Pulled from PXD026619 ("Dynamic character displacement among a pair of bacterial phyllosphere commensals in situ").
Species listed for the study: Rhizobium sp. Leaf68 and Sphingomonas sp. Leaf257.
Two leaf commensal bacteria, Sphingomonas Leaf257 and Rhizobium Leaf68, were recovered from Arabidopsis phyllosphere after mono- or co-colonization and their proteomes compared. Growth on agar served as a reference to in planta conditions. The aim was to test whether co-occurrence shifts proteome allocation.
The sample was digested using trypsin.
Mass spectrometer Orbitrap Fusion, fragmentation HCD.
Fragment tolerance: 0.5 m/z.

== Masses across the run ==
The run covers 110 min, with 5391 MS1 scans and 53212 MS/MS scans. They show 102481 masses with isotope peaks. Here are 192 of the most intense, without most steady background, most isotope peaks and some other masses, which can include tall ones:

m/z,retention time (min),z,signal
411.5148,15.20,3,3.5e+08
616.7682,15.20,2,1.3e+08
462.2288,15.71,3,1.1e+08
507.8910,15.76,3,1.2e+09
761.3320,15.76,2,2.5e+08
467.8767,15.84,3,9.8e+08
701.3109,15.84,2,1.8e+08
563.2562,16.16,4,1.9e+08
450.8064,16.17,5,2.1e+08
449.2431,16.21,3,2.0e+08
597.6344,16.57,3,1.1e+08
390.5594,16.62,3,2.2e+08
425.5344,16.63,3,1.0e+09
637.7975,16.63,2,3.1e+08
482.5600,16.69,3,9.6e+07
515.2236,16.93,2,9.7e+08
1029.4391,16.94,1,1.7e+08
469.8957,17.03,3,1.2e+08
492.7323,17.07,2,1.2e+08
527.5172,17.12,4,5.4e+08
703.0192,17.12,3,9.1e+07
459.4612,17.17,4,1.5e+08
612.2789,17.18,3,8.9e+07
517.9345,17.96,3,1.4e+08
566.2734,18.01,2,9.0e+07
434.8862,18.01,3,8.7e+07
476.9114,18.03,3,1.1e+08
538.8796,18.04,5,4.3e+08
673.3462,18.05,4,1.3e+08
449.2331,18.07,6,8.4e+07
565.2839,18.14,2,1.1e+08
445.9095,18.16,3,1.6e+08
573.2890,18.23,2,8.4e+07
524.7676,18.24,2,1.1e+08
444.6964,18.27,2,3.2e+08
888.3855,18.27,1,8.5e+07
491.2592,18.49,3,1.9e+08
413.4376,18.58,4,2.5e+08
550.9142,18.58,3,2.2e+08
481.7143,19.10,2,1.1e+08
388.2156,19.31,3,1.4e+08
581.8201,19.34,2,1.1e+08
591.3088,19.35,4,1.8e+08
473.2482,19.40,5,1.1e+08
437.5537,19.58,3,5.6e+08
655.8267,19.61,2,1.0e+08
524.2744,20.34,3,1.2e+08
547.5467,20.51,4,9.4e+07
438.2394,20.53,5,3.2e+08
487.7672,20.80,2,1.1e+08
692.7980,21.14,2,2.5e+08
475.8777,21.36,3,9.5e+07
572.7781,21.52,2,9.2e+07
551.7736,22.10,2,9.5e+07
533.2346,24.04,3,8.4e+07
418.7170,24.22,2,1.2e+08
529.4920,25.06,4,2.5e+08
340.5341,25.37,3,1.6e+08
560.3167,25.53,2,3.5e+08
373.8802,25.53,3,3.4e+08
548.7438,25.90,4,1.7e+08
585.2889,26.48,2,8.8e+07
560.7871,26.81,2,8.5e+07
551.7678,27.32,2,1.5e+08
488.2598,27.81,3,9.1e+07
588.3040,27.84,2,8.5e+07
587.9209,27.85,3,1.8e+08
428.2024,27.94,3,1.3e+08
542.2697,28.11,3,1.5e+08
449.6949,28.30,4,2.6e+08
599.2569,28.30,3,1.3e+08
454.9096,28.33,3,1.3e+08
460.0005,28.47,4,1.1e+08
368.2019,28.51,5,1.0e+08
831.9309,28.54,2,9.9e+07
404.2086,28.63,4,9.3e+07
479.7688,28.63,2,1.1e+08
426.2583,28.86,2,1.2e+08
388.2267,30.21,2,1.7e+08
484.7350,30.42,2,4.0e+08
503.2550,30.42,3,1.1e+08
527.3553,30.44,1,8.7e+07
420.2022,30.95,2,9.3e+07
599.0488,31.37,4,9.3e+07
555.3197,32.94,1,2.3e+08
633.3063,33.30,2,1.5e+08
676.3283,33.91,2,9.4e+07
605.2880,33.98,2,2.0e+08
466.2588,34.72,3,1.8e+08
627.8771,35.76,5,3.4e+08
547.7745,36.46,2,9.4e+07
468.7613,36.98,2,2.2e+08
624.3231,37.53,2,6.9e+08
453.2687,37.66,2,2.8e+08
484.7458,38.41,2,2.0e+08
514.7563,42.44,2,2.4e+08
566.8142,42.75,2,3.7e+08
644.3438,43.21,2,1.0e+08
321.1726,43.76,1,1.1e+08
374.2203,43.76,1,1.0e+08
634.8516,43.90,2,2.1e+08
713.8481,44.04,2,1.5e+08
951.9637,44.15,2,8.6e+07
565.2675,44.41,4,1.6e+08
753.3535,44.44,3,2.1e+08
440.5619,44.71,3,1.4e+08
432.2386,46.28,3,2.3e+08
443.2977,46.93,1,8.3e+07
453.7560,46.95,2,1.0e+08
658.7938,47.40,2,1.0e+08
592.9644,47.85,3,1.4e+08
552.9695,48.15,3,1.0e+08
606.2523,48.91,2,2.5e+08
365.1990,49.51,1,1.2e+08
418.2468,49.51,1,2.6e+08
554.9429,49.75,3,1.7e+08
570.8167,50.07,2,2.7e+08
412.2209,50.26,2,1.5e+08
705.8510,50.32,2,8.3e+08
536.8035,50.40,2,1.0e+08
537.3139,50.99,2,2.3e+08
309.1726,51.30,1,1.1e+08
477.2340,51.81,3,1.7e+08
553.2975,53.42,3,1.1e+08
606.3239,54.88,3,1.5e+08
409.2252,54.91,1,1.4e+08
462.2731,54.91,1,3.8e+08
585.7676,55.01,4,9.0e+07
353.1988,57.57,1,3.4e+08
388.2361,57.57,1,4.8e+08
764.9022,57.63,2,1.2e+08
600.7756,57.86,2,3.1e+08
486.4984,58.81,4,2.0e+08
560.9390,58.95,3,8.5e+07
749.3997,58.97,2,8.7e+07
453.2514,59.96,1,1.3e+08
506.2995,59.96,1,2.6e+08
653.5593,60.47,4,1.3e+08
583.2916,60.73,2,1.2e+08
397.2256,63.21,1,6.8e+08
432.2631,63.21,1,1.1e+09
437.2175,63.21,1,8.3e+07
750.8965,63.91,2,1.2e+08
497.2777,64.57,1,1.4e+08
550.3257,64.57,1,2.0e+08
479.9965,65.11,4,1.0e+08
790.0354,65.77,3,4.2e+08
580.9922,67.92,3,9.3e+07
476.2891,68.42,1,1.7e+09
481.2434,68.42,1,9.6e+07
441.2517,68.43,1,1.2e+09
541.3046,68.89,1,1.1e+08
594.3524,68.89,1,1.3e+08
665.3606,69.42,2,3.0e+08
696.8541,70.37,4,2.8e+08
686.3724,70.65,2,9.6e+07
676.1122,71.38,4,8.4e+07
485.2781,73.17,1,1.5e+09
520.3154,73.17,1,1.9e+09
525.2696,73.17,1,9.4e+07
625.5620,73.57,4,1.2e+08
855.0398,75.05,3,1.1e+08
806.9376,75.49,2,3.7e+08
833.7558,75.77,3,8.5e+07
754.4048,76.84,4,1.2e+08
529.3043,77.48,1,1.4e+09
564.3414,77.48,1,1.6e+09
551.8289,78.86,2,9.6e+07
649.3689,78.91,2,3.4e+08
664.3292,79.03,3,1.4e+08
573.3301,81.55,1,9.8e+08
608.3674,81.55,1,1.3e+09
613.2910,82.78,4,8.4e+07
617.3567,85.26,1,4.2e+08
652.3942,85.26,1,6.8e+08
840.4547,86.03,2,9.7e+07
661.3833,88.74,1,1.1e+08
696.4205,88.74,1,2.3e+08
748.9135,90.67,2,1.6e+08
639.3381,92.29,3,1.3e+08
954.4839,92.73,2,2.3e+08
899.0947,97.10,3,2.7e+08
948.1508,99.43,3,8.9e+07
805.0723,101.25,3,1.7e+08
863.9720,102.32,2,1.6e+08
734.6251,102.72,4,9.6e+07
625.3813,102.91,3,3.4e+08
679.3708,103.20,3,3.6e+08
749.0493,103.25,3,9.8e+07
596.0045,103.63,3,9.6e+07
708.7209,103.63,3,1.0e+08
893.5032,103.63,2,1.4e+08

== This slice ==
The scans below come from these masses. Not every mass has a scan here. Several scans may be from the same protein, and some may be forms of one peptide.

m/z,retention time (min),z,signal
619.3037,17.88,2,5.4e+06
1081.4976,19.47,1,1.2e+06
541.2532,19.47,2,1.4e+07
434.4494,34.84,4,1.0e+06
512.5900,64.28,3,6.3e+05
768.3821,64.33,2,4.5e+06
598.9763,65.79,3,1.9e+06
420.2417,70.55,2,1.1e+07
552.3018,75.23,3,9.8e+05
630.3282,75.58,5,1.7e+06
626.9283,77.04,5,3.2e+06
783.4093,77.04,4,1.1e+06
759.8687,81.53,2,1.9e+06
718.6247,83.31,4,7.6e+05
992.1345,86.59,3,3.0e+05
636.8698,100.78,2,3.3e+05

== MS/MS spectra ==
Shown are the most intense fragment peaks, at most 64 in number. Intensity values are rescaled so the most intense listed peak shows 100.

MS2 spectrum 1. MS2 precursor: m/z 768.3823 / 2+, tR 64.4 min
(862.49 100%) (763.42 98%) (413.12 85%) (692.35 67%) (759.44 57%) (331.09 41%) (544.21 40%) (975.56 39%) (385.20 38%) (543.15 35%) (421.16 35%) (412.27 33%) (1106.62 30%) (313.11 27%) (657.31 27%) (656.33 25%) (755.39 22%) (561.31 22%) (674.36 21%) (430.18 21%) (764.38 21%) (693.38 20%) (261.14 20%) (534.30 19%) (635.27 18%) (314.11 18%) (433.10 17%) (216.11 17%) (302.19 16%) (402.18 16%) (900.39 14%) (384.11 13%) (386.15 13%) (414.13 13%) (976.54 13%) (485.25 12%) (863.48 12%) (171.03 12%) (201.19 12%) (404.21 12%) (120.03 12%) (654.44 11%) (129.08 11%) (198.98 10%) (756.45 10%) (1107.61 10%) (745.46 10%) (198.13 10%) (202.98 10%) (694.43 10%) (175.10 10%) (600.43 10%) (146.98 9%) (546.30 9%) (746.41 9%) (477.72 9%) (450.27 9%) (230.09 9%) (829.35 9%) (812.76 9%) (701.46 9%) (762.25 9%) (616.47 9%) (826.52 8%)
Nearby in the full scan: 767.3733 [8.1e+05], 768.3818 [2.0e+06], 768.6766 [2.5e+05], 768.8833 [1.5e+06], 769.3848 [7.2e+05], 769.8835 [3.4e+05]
Proposed sequence: QSDVMIVAGTLC(cam)NK
Probability: 0.99
From: NADH-quinone oxidoreductase subunit B (nuoB, A0A147JA27, Sphingomonas sanguinis)
Fragment ions: 129.08 y1-H2O; 198.13 b2-H2O; 216.11 b2; 261.14 y2; 313.11 b3-H2O; 331.09 b3; 402.18 a4; 404.21 y3-NH3; 412.27 b4-H2O; 413.12 b4-NH3; 414.13 b4-NH3 M+1; 421.16 y3; 430.18 b4; 534.30 y4; 543.15 b5-H2O; 544.21 b5-NH3; 561.31 b5; 635.27 y5; 656.33 b6-H2O; 657.31 b6-NH3; 674.36 b6; 692.35 y6; 693.38 y6 M+1; 745.46 a7 or y7-H2O; 755.39 b7-H2O; 756.45 b7-H2O M+1; 759.44 precursor-H2O++; 763.42 y7; 764.38 y7 M+1; 826.52 b8-H2O; 862.49 y8; 863.48 y8 M+1; 975.56 y9; 976.54 y9 M+1; 1106.62 y10; 1107.61 y10 M+1

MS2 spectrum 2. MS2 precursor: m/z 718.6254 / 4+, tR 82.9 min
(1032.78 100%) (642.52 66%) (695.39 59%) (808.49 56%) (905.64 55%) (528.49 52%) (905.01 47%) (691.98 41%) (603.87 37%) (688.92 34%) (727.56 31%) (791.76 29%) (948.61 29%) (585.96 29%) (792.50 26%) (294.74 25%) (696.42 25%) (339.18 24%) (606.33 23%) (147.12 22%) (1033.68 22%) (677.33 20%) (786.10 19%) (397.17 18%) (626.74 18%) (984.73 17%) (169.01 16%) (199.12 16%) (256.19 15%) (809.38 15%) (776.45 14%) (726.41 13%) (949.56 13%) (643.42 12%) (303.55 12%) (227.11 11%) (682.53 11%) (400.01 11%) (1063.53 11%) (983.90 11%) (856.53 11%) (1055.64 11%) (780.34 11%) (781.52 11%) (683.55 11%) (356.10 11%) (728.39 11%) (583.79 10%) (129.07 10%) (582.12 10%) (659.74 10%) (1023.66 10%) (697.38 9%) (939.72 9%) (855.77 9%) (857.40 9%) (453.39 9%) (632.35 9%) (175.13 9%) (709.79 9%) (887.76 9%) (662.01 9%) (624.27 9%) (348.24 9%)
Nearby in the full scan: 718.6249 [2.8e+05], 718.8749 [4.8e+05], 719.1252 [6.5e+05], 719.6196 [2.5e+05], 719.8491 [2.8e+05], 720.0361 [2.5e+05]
Proposed sequence: HLGQTSALPASPEEAVLDYVPNPRPGR
Probability: 0.99
From: NADPH-dependent 7-cyano-7-deazaguanine reductase (queF, A0A147J8M8, Sphingomonas sanguinis)
Fragment ions: 175.13 y1; 348.24 b7++; 453.39 b9++; 528.49 y14+++ or y9++; 585.96 y10++; 603.87 y16+++; 606.33 b6-H2O; 624.27 b6; 642.52 y11++; 677.33 b7-H2O; 688.92 y19+++; 691.98 y12++; 695.39 b7; 696.42 y6; 697.38 y6 M+1; 709.79 b14++; 727.56 y13++; 776.45 y7-NH3; 786.10 b16-H2O++; 808.49 b8; 809.38 b8 M+1; 856.53 y15++; 905.01 y16++; 948.61 y17++ or a10; 1032.78 y19++; 1055.64 y9; 1063.53 b11

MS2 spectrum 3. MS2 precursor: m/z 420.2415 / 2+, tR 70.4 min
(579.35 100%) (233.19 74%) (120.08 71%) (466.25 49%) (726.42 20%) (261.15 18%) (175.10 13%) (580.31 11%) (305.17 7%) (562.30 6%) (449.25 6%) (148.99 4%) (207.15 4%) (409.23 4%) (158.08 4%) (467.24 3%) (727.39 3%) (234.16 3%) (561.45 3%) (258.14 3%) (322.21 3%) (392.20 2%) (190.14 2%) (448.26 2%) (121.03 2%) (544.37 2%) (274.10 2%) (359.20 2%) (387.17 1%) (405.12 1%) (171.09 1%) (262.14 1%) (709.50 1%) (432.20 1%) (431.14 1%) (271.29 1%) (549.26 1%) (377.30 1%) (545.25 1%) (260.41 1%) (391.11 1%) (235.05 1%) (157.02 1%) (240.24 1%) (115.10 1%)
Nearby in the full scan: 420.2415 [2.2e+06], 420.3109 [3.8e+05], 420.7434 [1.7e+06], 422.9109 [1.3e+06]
Proposed sequence: LFLGSFR
Probability: 0.99
From: NADPH-dependent 7-cyano-7-deazaguanine reductase (queF, A0A147J8M8, Sphingomonas sanguinis)
Fragment ions: 120.08 Imm-F; 158.08 y1-NH3; 175.10 y1; 233.19 a2; 261.15 b2; 305.17 y2-NH3; 322.21 y2; 392.20 y3-NH3; 409.23 y3; 449.25 y4-NH3; 466.25 y4; 467.24 y4 M+1; 561.45 y5-H2O; 562.30 y5-NH3; 579.35 y5; 580.31 y5 M+1; 726.42 y6; 727.39 y6 M+1

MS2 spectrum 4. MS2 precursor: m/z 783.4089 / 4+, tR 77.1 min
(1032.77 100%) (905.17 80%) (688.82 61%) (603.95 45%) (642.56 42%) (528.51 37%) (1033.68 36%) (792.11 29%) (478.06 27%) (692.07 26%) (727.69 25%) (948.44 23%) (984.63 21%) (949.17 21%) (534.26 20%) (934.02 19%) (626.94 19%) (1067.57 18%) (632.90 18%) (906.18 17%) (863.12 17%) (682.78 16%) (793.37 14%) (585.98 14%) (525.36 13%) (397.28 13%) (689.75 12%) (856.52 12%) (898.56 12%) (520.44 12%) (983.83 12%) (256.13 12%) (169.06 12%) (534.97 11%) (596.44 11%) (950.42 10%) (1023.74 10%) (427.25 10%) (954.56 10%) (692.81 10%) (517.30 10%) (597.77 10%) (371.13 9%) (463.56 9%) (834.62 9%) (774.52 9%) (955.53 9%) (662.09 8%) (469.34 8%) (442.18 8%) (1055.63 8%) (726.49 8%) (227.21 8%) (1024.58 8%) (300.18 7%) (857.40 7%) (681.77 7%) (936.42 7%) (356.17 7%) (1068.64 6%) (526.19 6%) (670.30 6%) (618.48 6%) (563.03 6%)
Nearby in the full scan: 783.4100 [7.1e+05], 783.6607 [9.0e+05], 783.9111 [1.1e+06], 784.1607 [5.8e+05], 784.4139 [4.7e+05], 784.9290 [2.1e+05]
Against scan 2, this peptide measures about 259.13 Da heavier. The peaks in common include scan 2's y11++, y12++, y13++, y15++, y16++, y16+++, y19++ and y19+++. Moved by the same mass, divided by the ion's charge: that scan's b7 to 954.56 (b9 here), b7++ to 478.06 (b9++ here), b8 to 1067.57 (b10 here).
Proposed sequence: MKHLGQTSALPASPEEAVLDYVPNPRPGR
Probability: 0.99
From: NADPH-dependent 7-cyano-7-deazaguanine reductase (queF, A0A147J8M8, Sphingomonas sanguinis)
Fragment ions: 397.28 b3; 442.18 b8++; 478.06 b9++; 528.51 y14+++ or y9++; 534.26 b10++; 585.98 y10++; 603.95 y16+++; 618.48 b12++; 632.90 y17+++; 642.56 y11++; 662.09 b13++; 688.82 y19+++; 692.07 y12++; 726.49 y20+++; 727.69 y13++; 792.11 y14++; 793.37 y7; 856.52 y15++; 905.17 y16++; 936.42 b9-H2O; 948.44 y17++; 954.56 b9; 1032.77 y19++; 1055.63 y9; 1067.57 b10; 1068.64 b10 M+1

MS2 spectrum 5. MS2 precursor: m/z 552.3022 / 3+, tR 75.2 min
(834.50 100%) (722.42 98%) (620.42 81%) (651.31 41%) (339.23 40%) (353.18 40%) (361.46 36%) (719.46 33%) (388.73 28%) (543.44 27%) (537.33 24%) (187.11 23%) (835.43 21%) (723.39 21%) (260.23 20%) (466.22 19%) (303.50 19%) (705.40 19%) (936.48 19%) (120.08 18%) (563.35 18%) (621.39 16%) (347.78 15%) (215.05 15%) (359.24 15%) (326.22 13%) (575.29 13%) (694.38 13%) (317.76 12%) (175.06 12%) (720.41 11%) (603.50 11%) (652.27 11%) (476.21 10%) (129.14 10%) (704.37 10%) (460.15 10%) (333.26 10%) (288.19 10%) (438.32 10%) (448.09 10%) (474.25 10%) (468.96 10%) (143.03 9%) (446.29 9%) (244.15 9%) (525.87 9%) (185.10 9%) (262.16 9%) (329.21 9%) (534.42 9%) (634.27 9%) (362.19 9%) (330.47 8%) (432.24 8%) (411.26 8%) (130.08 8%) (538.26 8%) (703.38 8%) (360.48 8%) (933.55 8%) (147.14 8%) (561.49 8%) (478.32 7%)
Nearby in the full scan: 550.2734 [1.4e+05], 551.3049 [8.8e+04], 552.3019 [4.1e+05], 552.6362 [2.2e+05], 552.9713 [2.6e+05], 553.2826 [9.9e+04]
Proposed sequence: SGHALANAVDVGGFVLK
Probability: 0.99
From: Extensin family protein (N4G62_02995, A0ABU5LM47, Sphingomonas sanguinis)
Fragment ions: 120.08 Imm-F; 129.14 y1-H2O; 147.14 y1; 260.23 y2; 326.22 b7++; 353.18 b4; 359.24 y3; 361.46 b8++; 411.26 b9++; 466.22 b5; 468.96 b10++; 537.33 b6; 538.26 b6 M+1; 563.35 y5; 575.29 b13++; 620.42 y6; 621.39 y6 M+1; 651.31 b7; 652.27 b7 M+1; 704.37 b8-H2O; 719.46 y7; 720.41 y7 M+1; 722.42 b8; 723.39 b8 M+1; 834.50 y8; 835.43 y8 M+1; 933.55 y9; 936.48 b10

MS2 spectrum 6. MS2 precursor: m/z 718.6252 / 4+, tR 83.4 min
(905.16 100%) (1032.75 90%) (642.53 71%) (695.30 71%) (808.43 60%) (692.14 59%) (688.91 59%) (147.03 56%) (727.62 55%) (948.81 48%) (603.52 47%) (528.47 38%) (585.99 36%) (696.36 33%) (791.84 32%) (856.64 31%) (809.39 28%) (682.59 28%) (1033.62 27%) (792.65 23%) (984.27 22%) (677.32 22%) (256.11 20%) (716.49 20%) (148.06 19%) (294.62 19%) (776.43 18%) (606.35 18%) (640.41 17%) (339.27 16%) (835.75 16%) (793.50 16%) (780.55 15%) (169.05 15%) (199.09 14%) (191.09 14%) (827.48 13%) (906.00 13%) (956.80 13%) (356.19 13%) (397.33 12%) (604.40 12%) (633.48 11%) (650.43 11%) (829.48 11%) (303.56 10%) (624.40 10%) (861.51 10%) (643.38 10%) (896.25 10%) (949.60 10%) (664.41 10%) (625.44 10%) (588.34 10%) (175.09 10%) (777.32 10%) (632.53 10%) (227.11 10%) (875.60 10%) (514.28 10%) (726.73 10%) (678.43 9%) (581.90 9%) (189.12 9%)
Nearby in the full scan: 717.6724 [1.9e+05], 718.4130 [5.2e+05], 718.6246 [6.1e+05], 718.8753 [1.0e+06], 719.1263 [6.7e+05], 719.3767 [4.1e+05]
Same precursor as scan 2 and at about the same time. The peaks in common include that scan's y10++, y11++, y12++, y13++, y15++, y16++, y19++ and y19+++.
Proposed sequence: HLGQTSALPASPEEAVLDYVPNPRPGR
Probability: 0.99
From: NADPH-dependent 7-cyano-7-deazaguanine reductase (queF, A0A147J8M8, Sphingomonas sanguinis)
Fragment ions: 175.09 y1; 397.33 y7++; 528.47 y14+++ or y9++; 585.99 y10++; 606.35 b6-H2O; 624.40 b6; 642.53 y11++; 677.32 b7-H2O; 678.43 b7-H2O M+1; 688.91 y19+++; 692.14 y12++; 695.30 b7; 727.62 y13++; 776.43 y7-NH3; 777.32 y7-NH3 M+1; 791.84 y14++; 808.43 b8; 809.39 b8 M+1; 856.64 y15++; 905.16 y16++; 948.81 y17++; 984.27 y18++; 1032.75 y19++

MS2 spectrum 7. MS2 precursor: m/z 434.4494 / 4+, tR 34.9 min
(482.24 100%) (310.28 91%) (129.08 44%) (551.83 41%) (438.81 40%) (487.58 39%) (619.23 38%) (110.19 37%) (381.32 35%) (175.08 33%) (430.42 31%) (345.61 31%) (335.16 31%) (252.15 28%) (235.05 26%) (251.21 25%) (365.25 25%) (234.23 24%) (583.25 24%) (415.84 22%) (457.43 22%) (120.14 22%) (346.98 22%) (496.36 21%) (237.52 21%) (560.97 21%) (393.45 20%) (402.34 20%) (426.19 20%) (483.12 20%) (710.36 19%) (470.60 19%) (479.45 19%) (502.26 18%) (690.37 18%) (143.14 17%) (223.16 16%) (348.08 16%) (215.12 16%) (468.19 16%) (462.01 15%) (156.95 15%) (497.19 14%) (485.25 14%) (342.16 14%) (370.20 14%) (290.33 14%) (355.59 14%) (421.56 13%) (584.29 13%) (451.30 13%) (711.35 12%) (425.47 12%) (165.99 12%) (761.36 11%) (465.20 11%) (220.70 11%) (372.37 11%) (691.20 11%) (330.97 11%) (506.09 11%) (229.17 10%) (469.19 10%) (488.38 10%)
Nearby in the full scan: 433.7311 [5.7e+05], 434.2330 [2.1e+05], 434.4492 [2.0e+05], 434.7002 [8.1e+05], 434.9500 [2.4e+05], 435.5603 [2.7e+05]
Proposed sequence: NHLHLEDDAAHFC(cam)R
Probability: 0.99
From: Extensin family protein (N4G62_02995, A0ABU5LM47, Sphingomonas sanguinis)
Fragment ions: 110.19 Imm-H; 120.14 Imm-F; 175.08 y1; 235.05 b2-NH3; 252.15 b2; 310.28 y4++; 335.16 y2; 345.61 y5++; 365.25 b3; 381.32 y6++; 430.42 b7++; 438.81 y7++; 465.20 y3-NH3; 482.24 y3; 483.12 y3 M+1; 485.25 b4-NH3; 496.36 y8++; 502.26 b4; 560.97 y9++; 619.23 y4; 690.37 y5; 761.36 y6

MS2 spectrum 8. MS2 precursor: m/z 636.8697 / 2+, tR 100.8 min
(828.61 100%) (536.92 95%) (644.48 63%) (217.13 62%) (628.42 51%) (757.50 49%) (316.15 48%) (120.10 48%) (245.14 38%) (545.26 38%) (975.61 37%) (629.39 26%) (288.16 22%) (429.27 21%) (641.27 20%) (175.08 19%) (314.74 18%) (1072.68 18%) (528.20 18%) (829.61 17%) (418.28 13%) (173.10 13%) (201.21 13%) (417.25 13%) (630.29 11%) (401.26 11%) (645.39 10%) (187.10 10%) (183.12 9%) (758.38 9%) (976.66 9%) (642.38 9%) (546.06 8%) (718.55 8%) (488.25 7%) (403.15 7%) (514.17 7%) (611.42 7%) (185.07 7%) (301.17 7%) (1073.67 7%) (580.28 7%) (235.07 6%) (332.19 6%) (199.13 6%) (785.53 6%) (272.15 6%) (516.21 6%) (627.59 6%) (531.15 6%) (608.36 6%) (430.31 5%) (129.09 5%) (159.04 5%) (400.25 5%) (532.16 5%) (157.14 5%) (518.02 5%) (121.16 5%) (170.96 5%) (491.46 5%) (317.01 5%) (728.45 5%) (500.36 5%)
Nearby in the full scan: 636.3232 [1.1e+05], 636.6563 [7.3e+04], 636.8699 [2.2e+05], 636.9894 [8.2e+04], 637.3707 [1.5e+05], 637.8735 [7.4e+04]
Proposed sequence: LSPFALVQEIR
Probability: 0.99
From: Nitronate monooxygenase (HKX05_02725, A0A7Y7QTI8, Sphingomonas sanguinis)
Fragment ions: 120.10 Imm-F; 157.14 y1-H2O; 173.10 a2; 175.08 y1; 183.12 b2-H2O; 201.21 b2; 288.16 y2; 400.25 y3-NH3; 417.25 y3; 516.21 b5; 536.92 y9++; 545.26 y4; 546.06 y4 M+1; 580.28 y10++; 611.42 b6-H2O; 644.48 y5; 645.39 y5 M+1; 728.45 b7; 757.50 y6; 758.38 y6 M+1; 828.61 y7; 829.61 y7 M+1; 975.61 y8; 976.66 y8 M+1; 1072.68 y9; 1073.67 y9 M+1

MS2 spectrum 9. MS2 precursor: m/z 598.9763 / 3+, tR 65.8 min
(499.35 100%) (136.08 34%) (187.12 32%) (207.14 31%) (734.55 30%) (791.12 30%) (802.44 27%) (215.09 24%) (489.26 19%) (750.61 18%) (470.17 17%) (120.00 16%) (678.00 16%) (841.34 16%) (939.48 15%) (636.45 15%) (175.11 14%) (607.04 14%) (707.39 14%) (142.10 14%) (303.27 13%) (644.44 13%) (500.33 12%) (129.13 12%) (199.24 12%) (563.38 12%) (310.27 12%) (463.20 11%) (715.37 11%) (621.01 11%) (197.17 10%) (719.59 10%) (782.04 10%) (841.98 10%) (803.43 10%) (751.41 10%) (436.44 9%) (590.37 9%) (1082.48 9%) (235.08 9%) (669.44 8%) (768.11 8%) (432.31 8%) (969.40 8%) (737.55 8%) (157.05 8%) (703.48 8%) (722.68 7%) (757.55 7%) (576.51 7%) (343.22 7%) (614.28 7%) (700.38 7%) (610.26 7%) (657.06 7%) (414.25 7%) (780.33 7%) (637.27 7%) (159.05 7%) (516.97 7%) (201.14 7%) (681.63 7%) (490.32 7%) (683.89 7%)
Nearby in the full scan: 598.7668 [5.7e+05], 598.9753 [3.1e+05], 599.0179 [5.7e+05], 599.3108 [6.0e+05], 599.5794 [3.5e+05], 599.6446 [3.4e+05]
Proposed sequence: ITLLNDWHSTDPQVR
Probability: 0.99
From: a variant or close relative of Extensin family protein (N4G62_02995, A0ABU5LM47, Sphingomonas sanguinis)
Fragment ions: 157.05 y1-H2O; 159.05 Imm-W; 175.11 y1; 187.12 a2; 197.17 b2-H2O; 215.09 b2; 310.27 b3-H2O; 414.25 y10+++; 470.17 y8++; 499.35 y4; 500.33 y4 M+1; 563.38 y9++; 614.28 y5; 621.01 y10++; 678.00 y11++; 715.37 y6; 734.55 y12++; 782.04 y13-H2O++; 791.12 y13++; 802.44 y7; 803.43 y7 M+1; 841.34 y14++; 939.48 y8

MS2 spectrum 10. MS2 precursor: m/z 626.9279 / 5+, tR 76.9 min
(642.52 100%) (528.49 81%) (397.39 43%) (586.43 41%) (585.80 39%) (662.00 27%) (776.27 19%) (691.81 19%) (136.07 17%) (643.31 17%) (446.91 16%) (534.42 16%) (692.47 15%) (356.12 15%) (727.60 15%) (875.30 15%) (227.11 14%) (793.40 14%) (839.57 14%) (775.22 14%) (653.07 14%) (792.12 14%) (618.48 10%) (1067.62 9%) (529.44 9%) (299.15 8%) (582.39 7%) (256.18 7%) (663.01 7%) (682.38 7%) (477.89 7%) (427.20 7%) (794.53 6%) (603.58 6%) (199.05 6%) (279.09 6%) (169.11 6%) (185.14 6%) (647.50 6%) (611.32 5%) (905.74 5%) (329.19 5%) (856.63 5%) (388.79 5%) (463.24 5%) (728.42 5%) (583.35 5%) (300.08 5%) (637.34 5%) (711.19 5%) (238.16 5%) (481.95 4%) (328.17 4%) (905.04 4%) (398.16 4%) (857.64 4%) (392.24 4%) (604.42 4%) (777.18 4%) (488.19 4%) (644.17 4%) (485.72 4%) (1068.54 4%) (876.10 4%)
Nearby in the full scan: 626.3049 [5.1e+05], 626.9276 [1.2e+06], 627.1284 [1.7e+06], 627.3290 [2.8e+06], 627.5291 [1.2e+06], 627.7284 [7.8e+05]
Same neutral mass as scan 4, in a different charge state and at about the same time. Shared peaks include that scan's y7, y10++, y11++, y12++, y13++, y14++, y15++ and y16++.
Proposed sequence: MKHLGQTSALPASPEEAVLDYVPNPRPGR
Probability: 0.99
From: NADPH-dependent 7-cyano-7-deazaguanine reductase (queF, A0A147J8M8, Sphingomonas sanguinis)
Fragment ions: 136.07 Imm-Y; 329.19 y3; 397.39 b3 or y7++; 446.91 y8++; 477.89 b9++; 528.49 y14+++ or y9++; 534.42 b10++; 582.39 y5; 585.80 y10++; 618.48 b12++; 642.52 y11++; 662.00 b13++; 691.81 y12++; 727.60 y13++; 775.22 b15++; 792.12 y14++; 793.40 y7; 794.53 y7 M+1; 839.57 b16++; 856.63 y15++; 875.30 b17++; 905.04 y16++; 1067.62 b10; 1068.54 b10 M+1

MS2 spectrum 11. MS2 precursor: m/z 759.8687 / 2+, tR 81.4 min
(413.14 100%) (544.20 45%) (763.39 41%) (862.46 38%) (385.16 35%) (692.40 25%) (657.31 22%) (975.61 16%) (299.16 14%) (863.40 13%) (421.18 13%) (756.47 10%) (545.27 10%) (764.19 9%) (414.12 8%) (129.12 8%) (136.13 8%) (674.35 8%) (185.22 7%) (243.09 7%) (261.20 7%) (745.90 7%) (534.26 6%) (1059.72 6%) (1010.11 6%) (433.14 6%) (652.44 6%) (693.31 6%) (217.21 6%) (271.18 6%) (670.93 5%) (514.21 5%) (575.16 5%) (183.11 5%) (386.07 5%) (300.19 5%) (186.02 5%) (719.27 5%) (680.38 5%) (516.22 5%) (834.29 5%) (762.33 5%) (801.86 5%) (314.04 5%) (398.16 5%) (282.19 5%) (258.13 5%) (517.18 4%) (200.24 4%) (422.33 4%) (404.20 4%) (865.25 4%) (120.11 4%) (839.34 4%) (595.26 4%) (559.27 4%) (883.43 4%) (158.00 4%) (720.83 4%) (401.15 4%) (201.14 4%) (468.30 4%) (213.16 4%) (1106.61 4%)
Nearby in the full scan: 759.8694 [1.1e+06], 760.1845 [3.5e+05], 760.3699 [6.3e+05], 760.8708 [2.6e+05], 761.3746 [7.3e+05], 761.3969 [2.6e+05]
Compared with scan 1, the neutral mass is about 17.03 Da lighter. The peaks in common include that scan's y2, y3, y4, y6, y7, y8, y9 and y10. Moved by the same mass: that scan's b3 to 314.04, b4 to 413.14, b5 to 544.20, b6 to 657.31.
Proposed sequence: (pyro)-QSDVMIVAGTLC(cam)NK
Probability: 0.99
From: NADH-quinone oxidoreductase subunit B (nuoB, A0A147JA27, Sphingomonas sanguinis)
Fragment ions: 129.12 y1-H2O; 243.09 y2-H2O; 261.20 y2; 314.04 b3; 385.16 a4; 404.20 y3-NH3; 413.14 b4; 414.12 b4 M+1; 421.18 y3; 422.33 y3 M+1; 534.26 y4; 544.20 b5; 545.27 b5 M+1; 657.31 b6; 674.35 y6-H2O; 692.40 y6; 693.31 y6 M+1; 756.47 b7; 763.39 y7; 764.19 y7 M+1; 862.46 y8; 863.40 y8 M+1; 975.61 y9; 1106.61 y10

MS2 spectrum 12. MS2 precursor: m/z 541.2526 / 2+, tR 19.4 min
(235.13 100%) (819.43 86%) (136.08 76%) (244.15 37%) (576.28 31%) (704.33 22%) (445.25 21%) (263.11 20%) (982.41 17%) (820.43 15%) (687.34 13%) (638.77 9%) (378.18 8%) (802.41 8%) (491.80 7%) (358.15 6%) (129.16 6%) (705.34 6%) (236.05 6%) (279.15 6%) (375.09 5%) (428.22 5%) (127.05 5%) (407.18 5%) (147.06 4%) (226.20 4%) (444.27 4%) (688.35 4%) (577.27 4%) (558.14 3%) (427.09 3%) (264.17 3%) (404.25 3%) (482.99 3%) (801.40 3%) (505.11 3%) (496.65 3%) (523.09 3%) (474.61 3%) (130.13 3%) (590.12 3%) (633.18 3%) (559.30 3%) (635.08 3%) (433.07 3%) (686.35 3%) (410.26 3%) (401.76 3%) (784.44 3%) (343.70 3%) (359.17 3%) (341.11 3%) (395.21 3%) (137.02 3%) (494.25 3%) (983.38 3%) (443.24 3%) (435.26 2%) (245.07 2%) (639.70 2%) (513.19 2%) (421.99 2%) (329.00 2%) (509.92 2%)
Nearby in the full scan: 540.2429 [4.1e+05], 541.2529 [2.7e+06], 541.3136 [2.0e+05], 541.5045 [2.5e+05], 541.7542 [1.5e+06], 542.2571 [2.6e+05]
Proposed sequence: VYDQMSNPK
Probability: 0.99
From: NADH-quinone oxidoreductase subunit B (nuoB, A0A147JA27, Sphingomonas sanguinis)
Fragment ions: 129.16 y1-H2O; 136.08 Imm-Y; 147.06 y1; 226.20 y2-H2O; 235.13 a2; 244.15 y2; 263.11 b2; 358.15 y3; 378.18 b3; 428.22 y4-NH3; 445.25 y4; 576.28 y5; 577.27 y5 M+1; 686.35 y6-H2O; 687.34 y6-NH3; 688.35 y6-NH3 M+1; 704.33 y6; 705.34 y6 M+1; 801.40 y7-H2O; 802.41 y7-NH3; 819.43 y7; 820.43 y7 M+1; 982.41 y8; 983.38 y8 M+1

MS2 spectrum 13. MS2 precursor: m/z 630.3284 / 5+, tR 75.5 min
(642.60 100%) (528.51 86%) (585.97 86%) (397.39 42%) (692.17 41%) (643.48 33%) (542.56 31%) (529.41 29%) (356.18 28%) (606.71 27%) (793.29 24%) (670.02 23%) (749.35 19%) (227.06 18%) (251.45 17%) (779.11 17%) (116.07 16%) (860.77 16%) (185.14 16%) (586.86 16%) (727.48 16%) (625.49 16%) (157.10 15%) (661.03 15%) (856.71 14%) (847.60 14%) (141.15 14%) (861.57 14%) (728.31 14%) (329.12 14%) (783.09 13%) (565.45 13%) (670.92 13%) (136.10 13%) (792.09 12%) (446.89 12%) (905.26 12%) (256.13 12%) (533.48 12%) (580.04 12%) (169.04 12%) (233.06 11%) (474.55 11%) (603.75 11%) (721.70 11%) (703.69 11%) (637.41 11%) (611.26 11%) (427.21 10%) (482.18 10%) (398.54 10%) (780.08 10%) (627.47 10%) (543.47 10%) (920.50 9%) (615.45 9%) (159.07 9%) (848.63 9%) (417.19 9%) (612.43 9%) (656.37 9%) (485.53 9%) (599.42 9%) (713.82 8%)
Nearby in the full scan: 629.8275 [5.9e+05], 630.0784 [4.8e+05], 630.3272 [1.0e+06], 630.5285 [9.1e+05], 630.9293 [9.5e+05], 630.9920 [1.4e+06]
Proposed sequence: M(ox)KHLGQTSALPASPEEAVLDYVPNPRPGR picked at isotope +1
Probability: 0.98
From: NADPH-dependent 7-cyano-7-deazaguanine reductase (queF, A0A147J8M8, Sphingomonas sanguinis)
Fragment ions: 136.10 Imm-Y; 157.10 y1-H2O; 329.12 y3; 356.18 b6++; 397.39 y7++; 528.51 y14+++ or y9++; 542.56 b10++; 585.97 y10++; 642.60 y11++; 670.02 b13++; 783.09 b15++ or y14-H2O++; 792.09 y14++; 793.29 y7; 847.60 b16++ or y15-H2O++; 856.71 y15++; 905.26 y16++

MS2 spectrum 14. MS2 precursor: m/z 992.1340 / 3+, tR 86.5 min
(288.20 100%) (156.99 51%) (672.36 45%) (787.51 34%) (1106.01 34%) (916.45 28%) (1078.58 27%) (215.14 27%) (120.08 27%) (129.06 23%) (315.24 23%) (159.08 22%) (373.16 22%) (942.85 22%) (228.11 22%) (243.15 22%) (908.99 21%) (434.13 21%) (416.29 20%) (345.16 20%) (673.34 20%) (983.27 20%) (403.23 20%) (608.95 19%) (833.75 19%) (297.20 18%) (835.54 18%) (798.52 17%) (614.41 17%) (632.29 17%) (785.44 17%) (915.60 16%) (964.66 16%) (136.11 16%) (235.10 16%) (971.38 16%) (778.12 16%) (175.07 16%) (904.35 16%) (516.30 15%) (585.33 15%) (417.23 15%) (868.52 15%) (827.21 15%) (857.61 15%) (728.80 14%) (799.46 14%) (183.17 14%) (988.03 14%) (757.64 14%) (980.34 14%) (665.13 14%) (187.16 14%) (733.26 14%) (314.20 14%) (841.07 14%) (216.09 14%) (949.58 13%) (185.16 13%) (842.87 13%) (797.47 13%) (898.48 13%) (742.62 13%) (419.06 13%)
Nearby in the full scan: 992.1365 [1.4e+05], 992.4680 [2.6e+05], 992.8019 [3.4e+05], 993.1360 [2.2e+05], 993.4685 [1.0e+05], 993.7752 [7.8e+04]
Proposed sequence: VGASFSDTPDTHYYGLGQYQDGVLDLR
Probability: 0.99
From: Glycoside hydrolase family 31 protein (HKX05_18230, A0A7Y7QUN4, Sphingomonas sanguinis)
Fragment ions: 120.08 Imm-F; 129.06 a2; 136.11 Imm-Y; 156.99 b2; 175.07 y1; 228.11 b3; 288.20 y2; 297.20 b4-H2O; 315.24 b4; 403.23 y3; 516.30 y4; 672.36 y6; 673.34 y6 M+1; 787.51 y7; 898.48 y8-NH3; 915.60 y8; 1078.58 y9; 1106.01 y19++

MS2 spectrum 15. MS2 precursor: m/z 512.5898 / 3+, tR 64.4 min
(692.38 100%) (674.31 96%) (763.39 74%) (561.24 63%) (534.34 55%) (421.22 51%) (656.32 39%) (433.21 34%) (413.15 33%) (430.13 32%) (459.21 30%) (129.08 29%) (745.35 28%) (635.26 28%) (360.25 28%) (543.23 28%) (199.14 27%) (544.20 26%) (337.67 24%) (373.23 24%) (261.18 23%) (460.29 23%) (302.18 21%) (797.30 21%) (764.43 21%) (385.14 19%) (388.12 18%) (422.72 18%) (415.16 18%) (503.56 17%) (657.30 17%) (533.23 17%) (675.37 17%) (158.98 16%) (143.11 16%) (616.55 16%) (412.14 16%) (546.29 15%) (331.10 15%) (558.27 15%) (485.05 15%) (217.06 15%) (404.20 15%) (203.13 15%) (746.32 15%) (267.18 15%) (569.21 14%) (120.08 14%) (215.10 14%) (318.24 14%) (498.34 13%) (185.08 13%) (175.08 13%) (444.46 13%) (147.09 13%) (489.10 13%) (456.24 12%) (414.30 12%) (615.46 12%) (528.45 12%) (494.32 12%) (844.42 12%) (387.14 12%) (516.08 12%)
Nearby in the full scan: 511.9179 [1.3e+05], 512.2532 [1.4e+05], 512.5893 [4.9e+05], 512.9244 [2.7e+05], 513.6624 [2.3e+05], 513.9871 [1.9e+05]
Same neutral mass as scan 1, in a different charge state and at about the same time. Shared peaks include scan 1's b5, b6, y2, y3, y4, y5, y6 and y7.
Proposed sequence: QSDVMIVAGTLC(cam)NK
Probability: 0.99
From: NADH-quinone oxidoreductase subunit B (nuoB, A0A147JA27, Sphingomonas sanguinis)
Fragment ions: 129.08 y1-H2O; 147.09 y1; 261.18 y2; 331.10 b3; 387.14 b7++; 404.20 y3-NH3; 413.15 b4-NH3; 414.30 b4-NH3 M+1; 421.22 y3; 422.72 b8++ or y8-H2O++; 430.13 b4; 533.23 a5; 534.34 y4; 543.23 b5-H2O; 558.27 b11++; 561.24 b5; 635.26 y5; 656.32 b6-H2O; 674.31 b6; 692.38 y6; 763.39 y7; 764.43 y7 M+1; 844.42 b8

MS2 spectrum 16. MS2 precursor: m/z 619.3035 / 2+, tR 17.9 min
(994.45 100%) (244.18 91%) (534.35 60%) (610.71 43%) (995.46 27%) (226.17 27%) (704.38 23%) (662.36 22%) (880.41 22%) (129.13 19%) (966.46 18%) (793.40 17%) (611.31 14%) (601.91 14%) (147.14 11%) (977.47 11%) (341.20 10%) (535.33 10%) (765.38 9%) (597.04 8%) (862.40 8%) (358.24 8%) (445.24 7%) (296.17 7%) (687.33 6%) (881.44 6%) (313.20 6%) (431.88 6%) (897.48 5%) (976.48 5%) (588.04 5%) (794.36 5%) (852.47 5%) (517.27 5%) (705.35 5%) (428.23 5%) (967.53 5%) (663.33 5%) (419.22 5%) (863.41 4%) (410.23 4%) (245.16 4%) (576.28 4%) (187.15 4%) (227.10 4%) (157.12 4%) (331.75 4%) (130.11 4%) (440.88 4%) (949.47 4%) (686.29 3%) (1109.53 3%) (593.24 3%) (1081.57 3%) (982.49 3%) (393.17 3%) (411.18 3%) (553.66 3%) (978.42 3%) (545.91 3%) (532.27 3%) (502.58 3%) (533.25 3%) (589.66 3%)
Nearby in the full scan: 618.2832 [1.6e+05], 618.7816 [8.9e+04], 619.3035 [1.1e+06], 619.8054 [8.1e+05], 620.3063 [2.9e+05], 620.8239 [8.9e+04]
Relative to scan 12, this peptide measures about 156.10 Da heavier. The peaks in common include that scan's y1, y2, y3, y4, y5, y6 and y8. Shifted by that mass: that scan's b2 to 419.22 (b3 here), b3 to 534.35 (b4 here).
Proposed sequence: RVYDQMSNPK
Probability: 0.99
From: NADH-quinone oxidoreductase subunit B (nuoB, A0A147JA27, Sphingomonas sanguinis)
Fragment ions: 129.13 a1 or y1-H2O; 147.14 y1; 226.17 y2-H2O; 244.18 y2; 341.20 y3-NH3; 358.24 y3; 410.23 y7++; 419.22 b3; 428.23 y4-NH3; 445.24 y4; 517.27 b4-NH3; 534.35 b4; 535.33 b4 M+1; 576.28 y5; 610.71 precursor-H2O++; 662.36 b5; 663.33 b5 M+1; 686.29 y6-H2O; 687.33 y6-NH3; 704.38 y6; 705.35 y6 M+1; 765.38 a6; 793.40 b6; 794.36 b6 M+1; 852.47 a7; 862.40 b7-H2O; 880.41 b7; 881.44 b7 M+1; 966.46 a8; 976.48 b8-H2O; 977.47 b8-NH3; 978.42 b8-NH3 M+1; 982.49 y8; 994.45 b8; 995.46 b8 M+1; 1081.57 y9

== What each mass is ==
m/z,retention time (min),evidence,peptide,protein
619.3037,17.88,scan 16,RVYDQMSNPK,nuoB
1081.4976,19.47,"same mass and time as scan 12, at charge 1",VYDQMSNPK,nuoB
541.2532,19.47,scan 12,VYDQMSNPK,nuoB
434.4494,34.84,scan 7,NHLHLEDDAAHFC(cam)R,Extensin family protein (A0ABU5LM47)
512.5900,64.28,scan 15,QSDVMIVAGTLC(cam)NK,nuoB
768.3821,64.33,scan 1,QSDVMIVAGTLC(cam)NK,nuoB
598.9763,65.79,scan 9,ITLLNDWHSTDPQVR,a variant or close relative of Extensin family protein (A0ABU5LM47)
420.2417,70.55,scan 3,LFLGSFR,queF
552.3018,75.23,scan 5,SGHALANAVDVGGFVLK,Extensin family protein (A0ABU5LM47)
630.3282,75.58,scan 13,M(ox)KHLGQTSALPASPEEAVLDYVPNPRPGR picked at isotope +1,queF
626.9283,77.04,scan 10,MKHLGQTSALPASPEEAVLDYVPNPRPGR,queF
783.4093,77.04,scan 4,MKHLGQTSALPASPEEAVLDYVPNPRPGR,queF
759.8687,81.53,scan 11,(pyro)-QSDVMIVAGTLC(cam)NK,nuoB
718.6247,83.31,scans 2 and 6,HLGQTSALPASPEEAVLDYVPNPRPGR,queF
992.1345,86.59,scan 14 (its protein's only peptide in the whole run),VGASFSDTPDTHYYGLGQYQDGVLDLR,Glycoside hydrolase family 31 protein (A0A7Y7QUN4) (rests on one peptide)
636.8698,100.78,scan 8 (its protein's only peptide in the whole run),LSPFALVQEIR,Nitronate monooxygenase (A0A7Y7QTI8) (rests on one peptide)

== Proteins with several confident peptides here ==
- Scans 1, 11, 12, 15 and 16: 3 peptides of NADH-quinone oxidoreductase subunit B (nuoB, A0A147JA27, Sphingomonas sanguinis). These scans cover residues 74-87 and 94-103 of its 167 residues.
- Scans 2, 3, 4, 6, 10 and 13: 3 peptides of NADPH-dependent 7-cyano-7-deazaguanine reductase (queF, A0A147J8M8, Sphingomonas sanguinis). These scans cover residues 4-32 and 76-82 of its 149 residues.
- Scans 5, 7 and 9: 3 peptides of Extensin family protein (N4G62_02995, A0ABU5LM47, Sphingomonas sanguinis) or of its close relatives.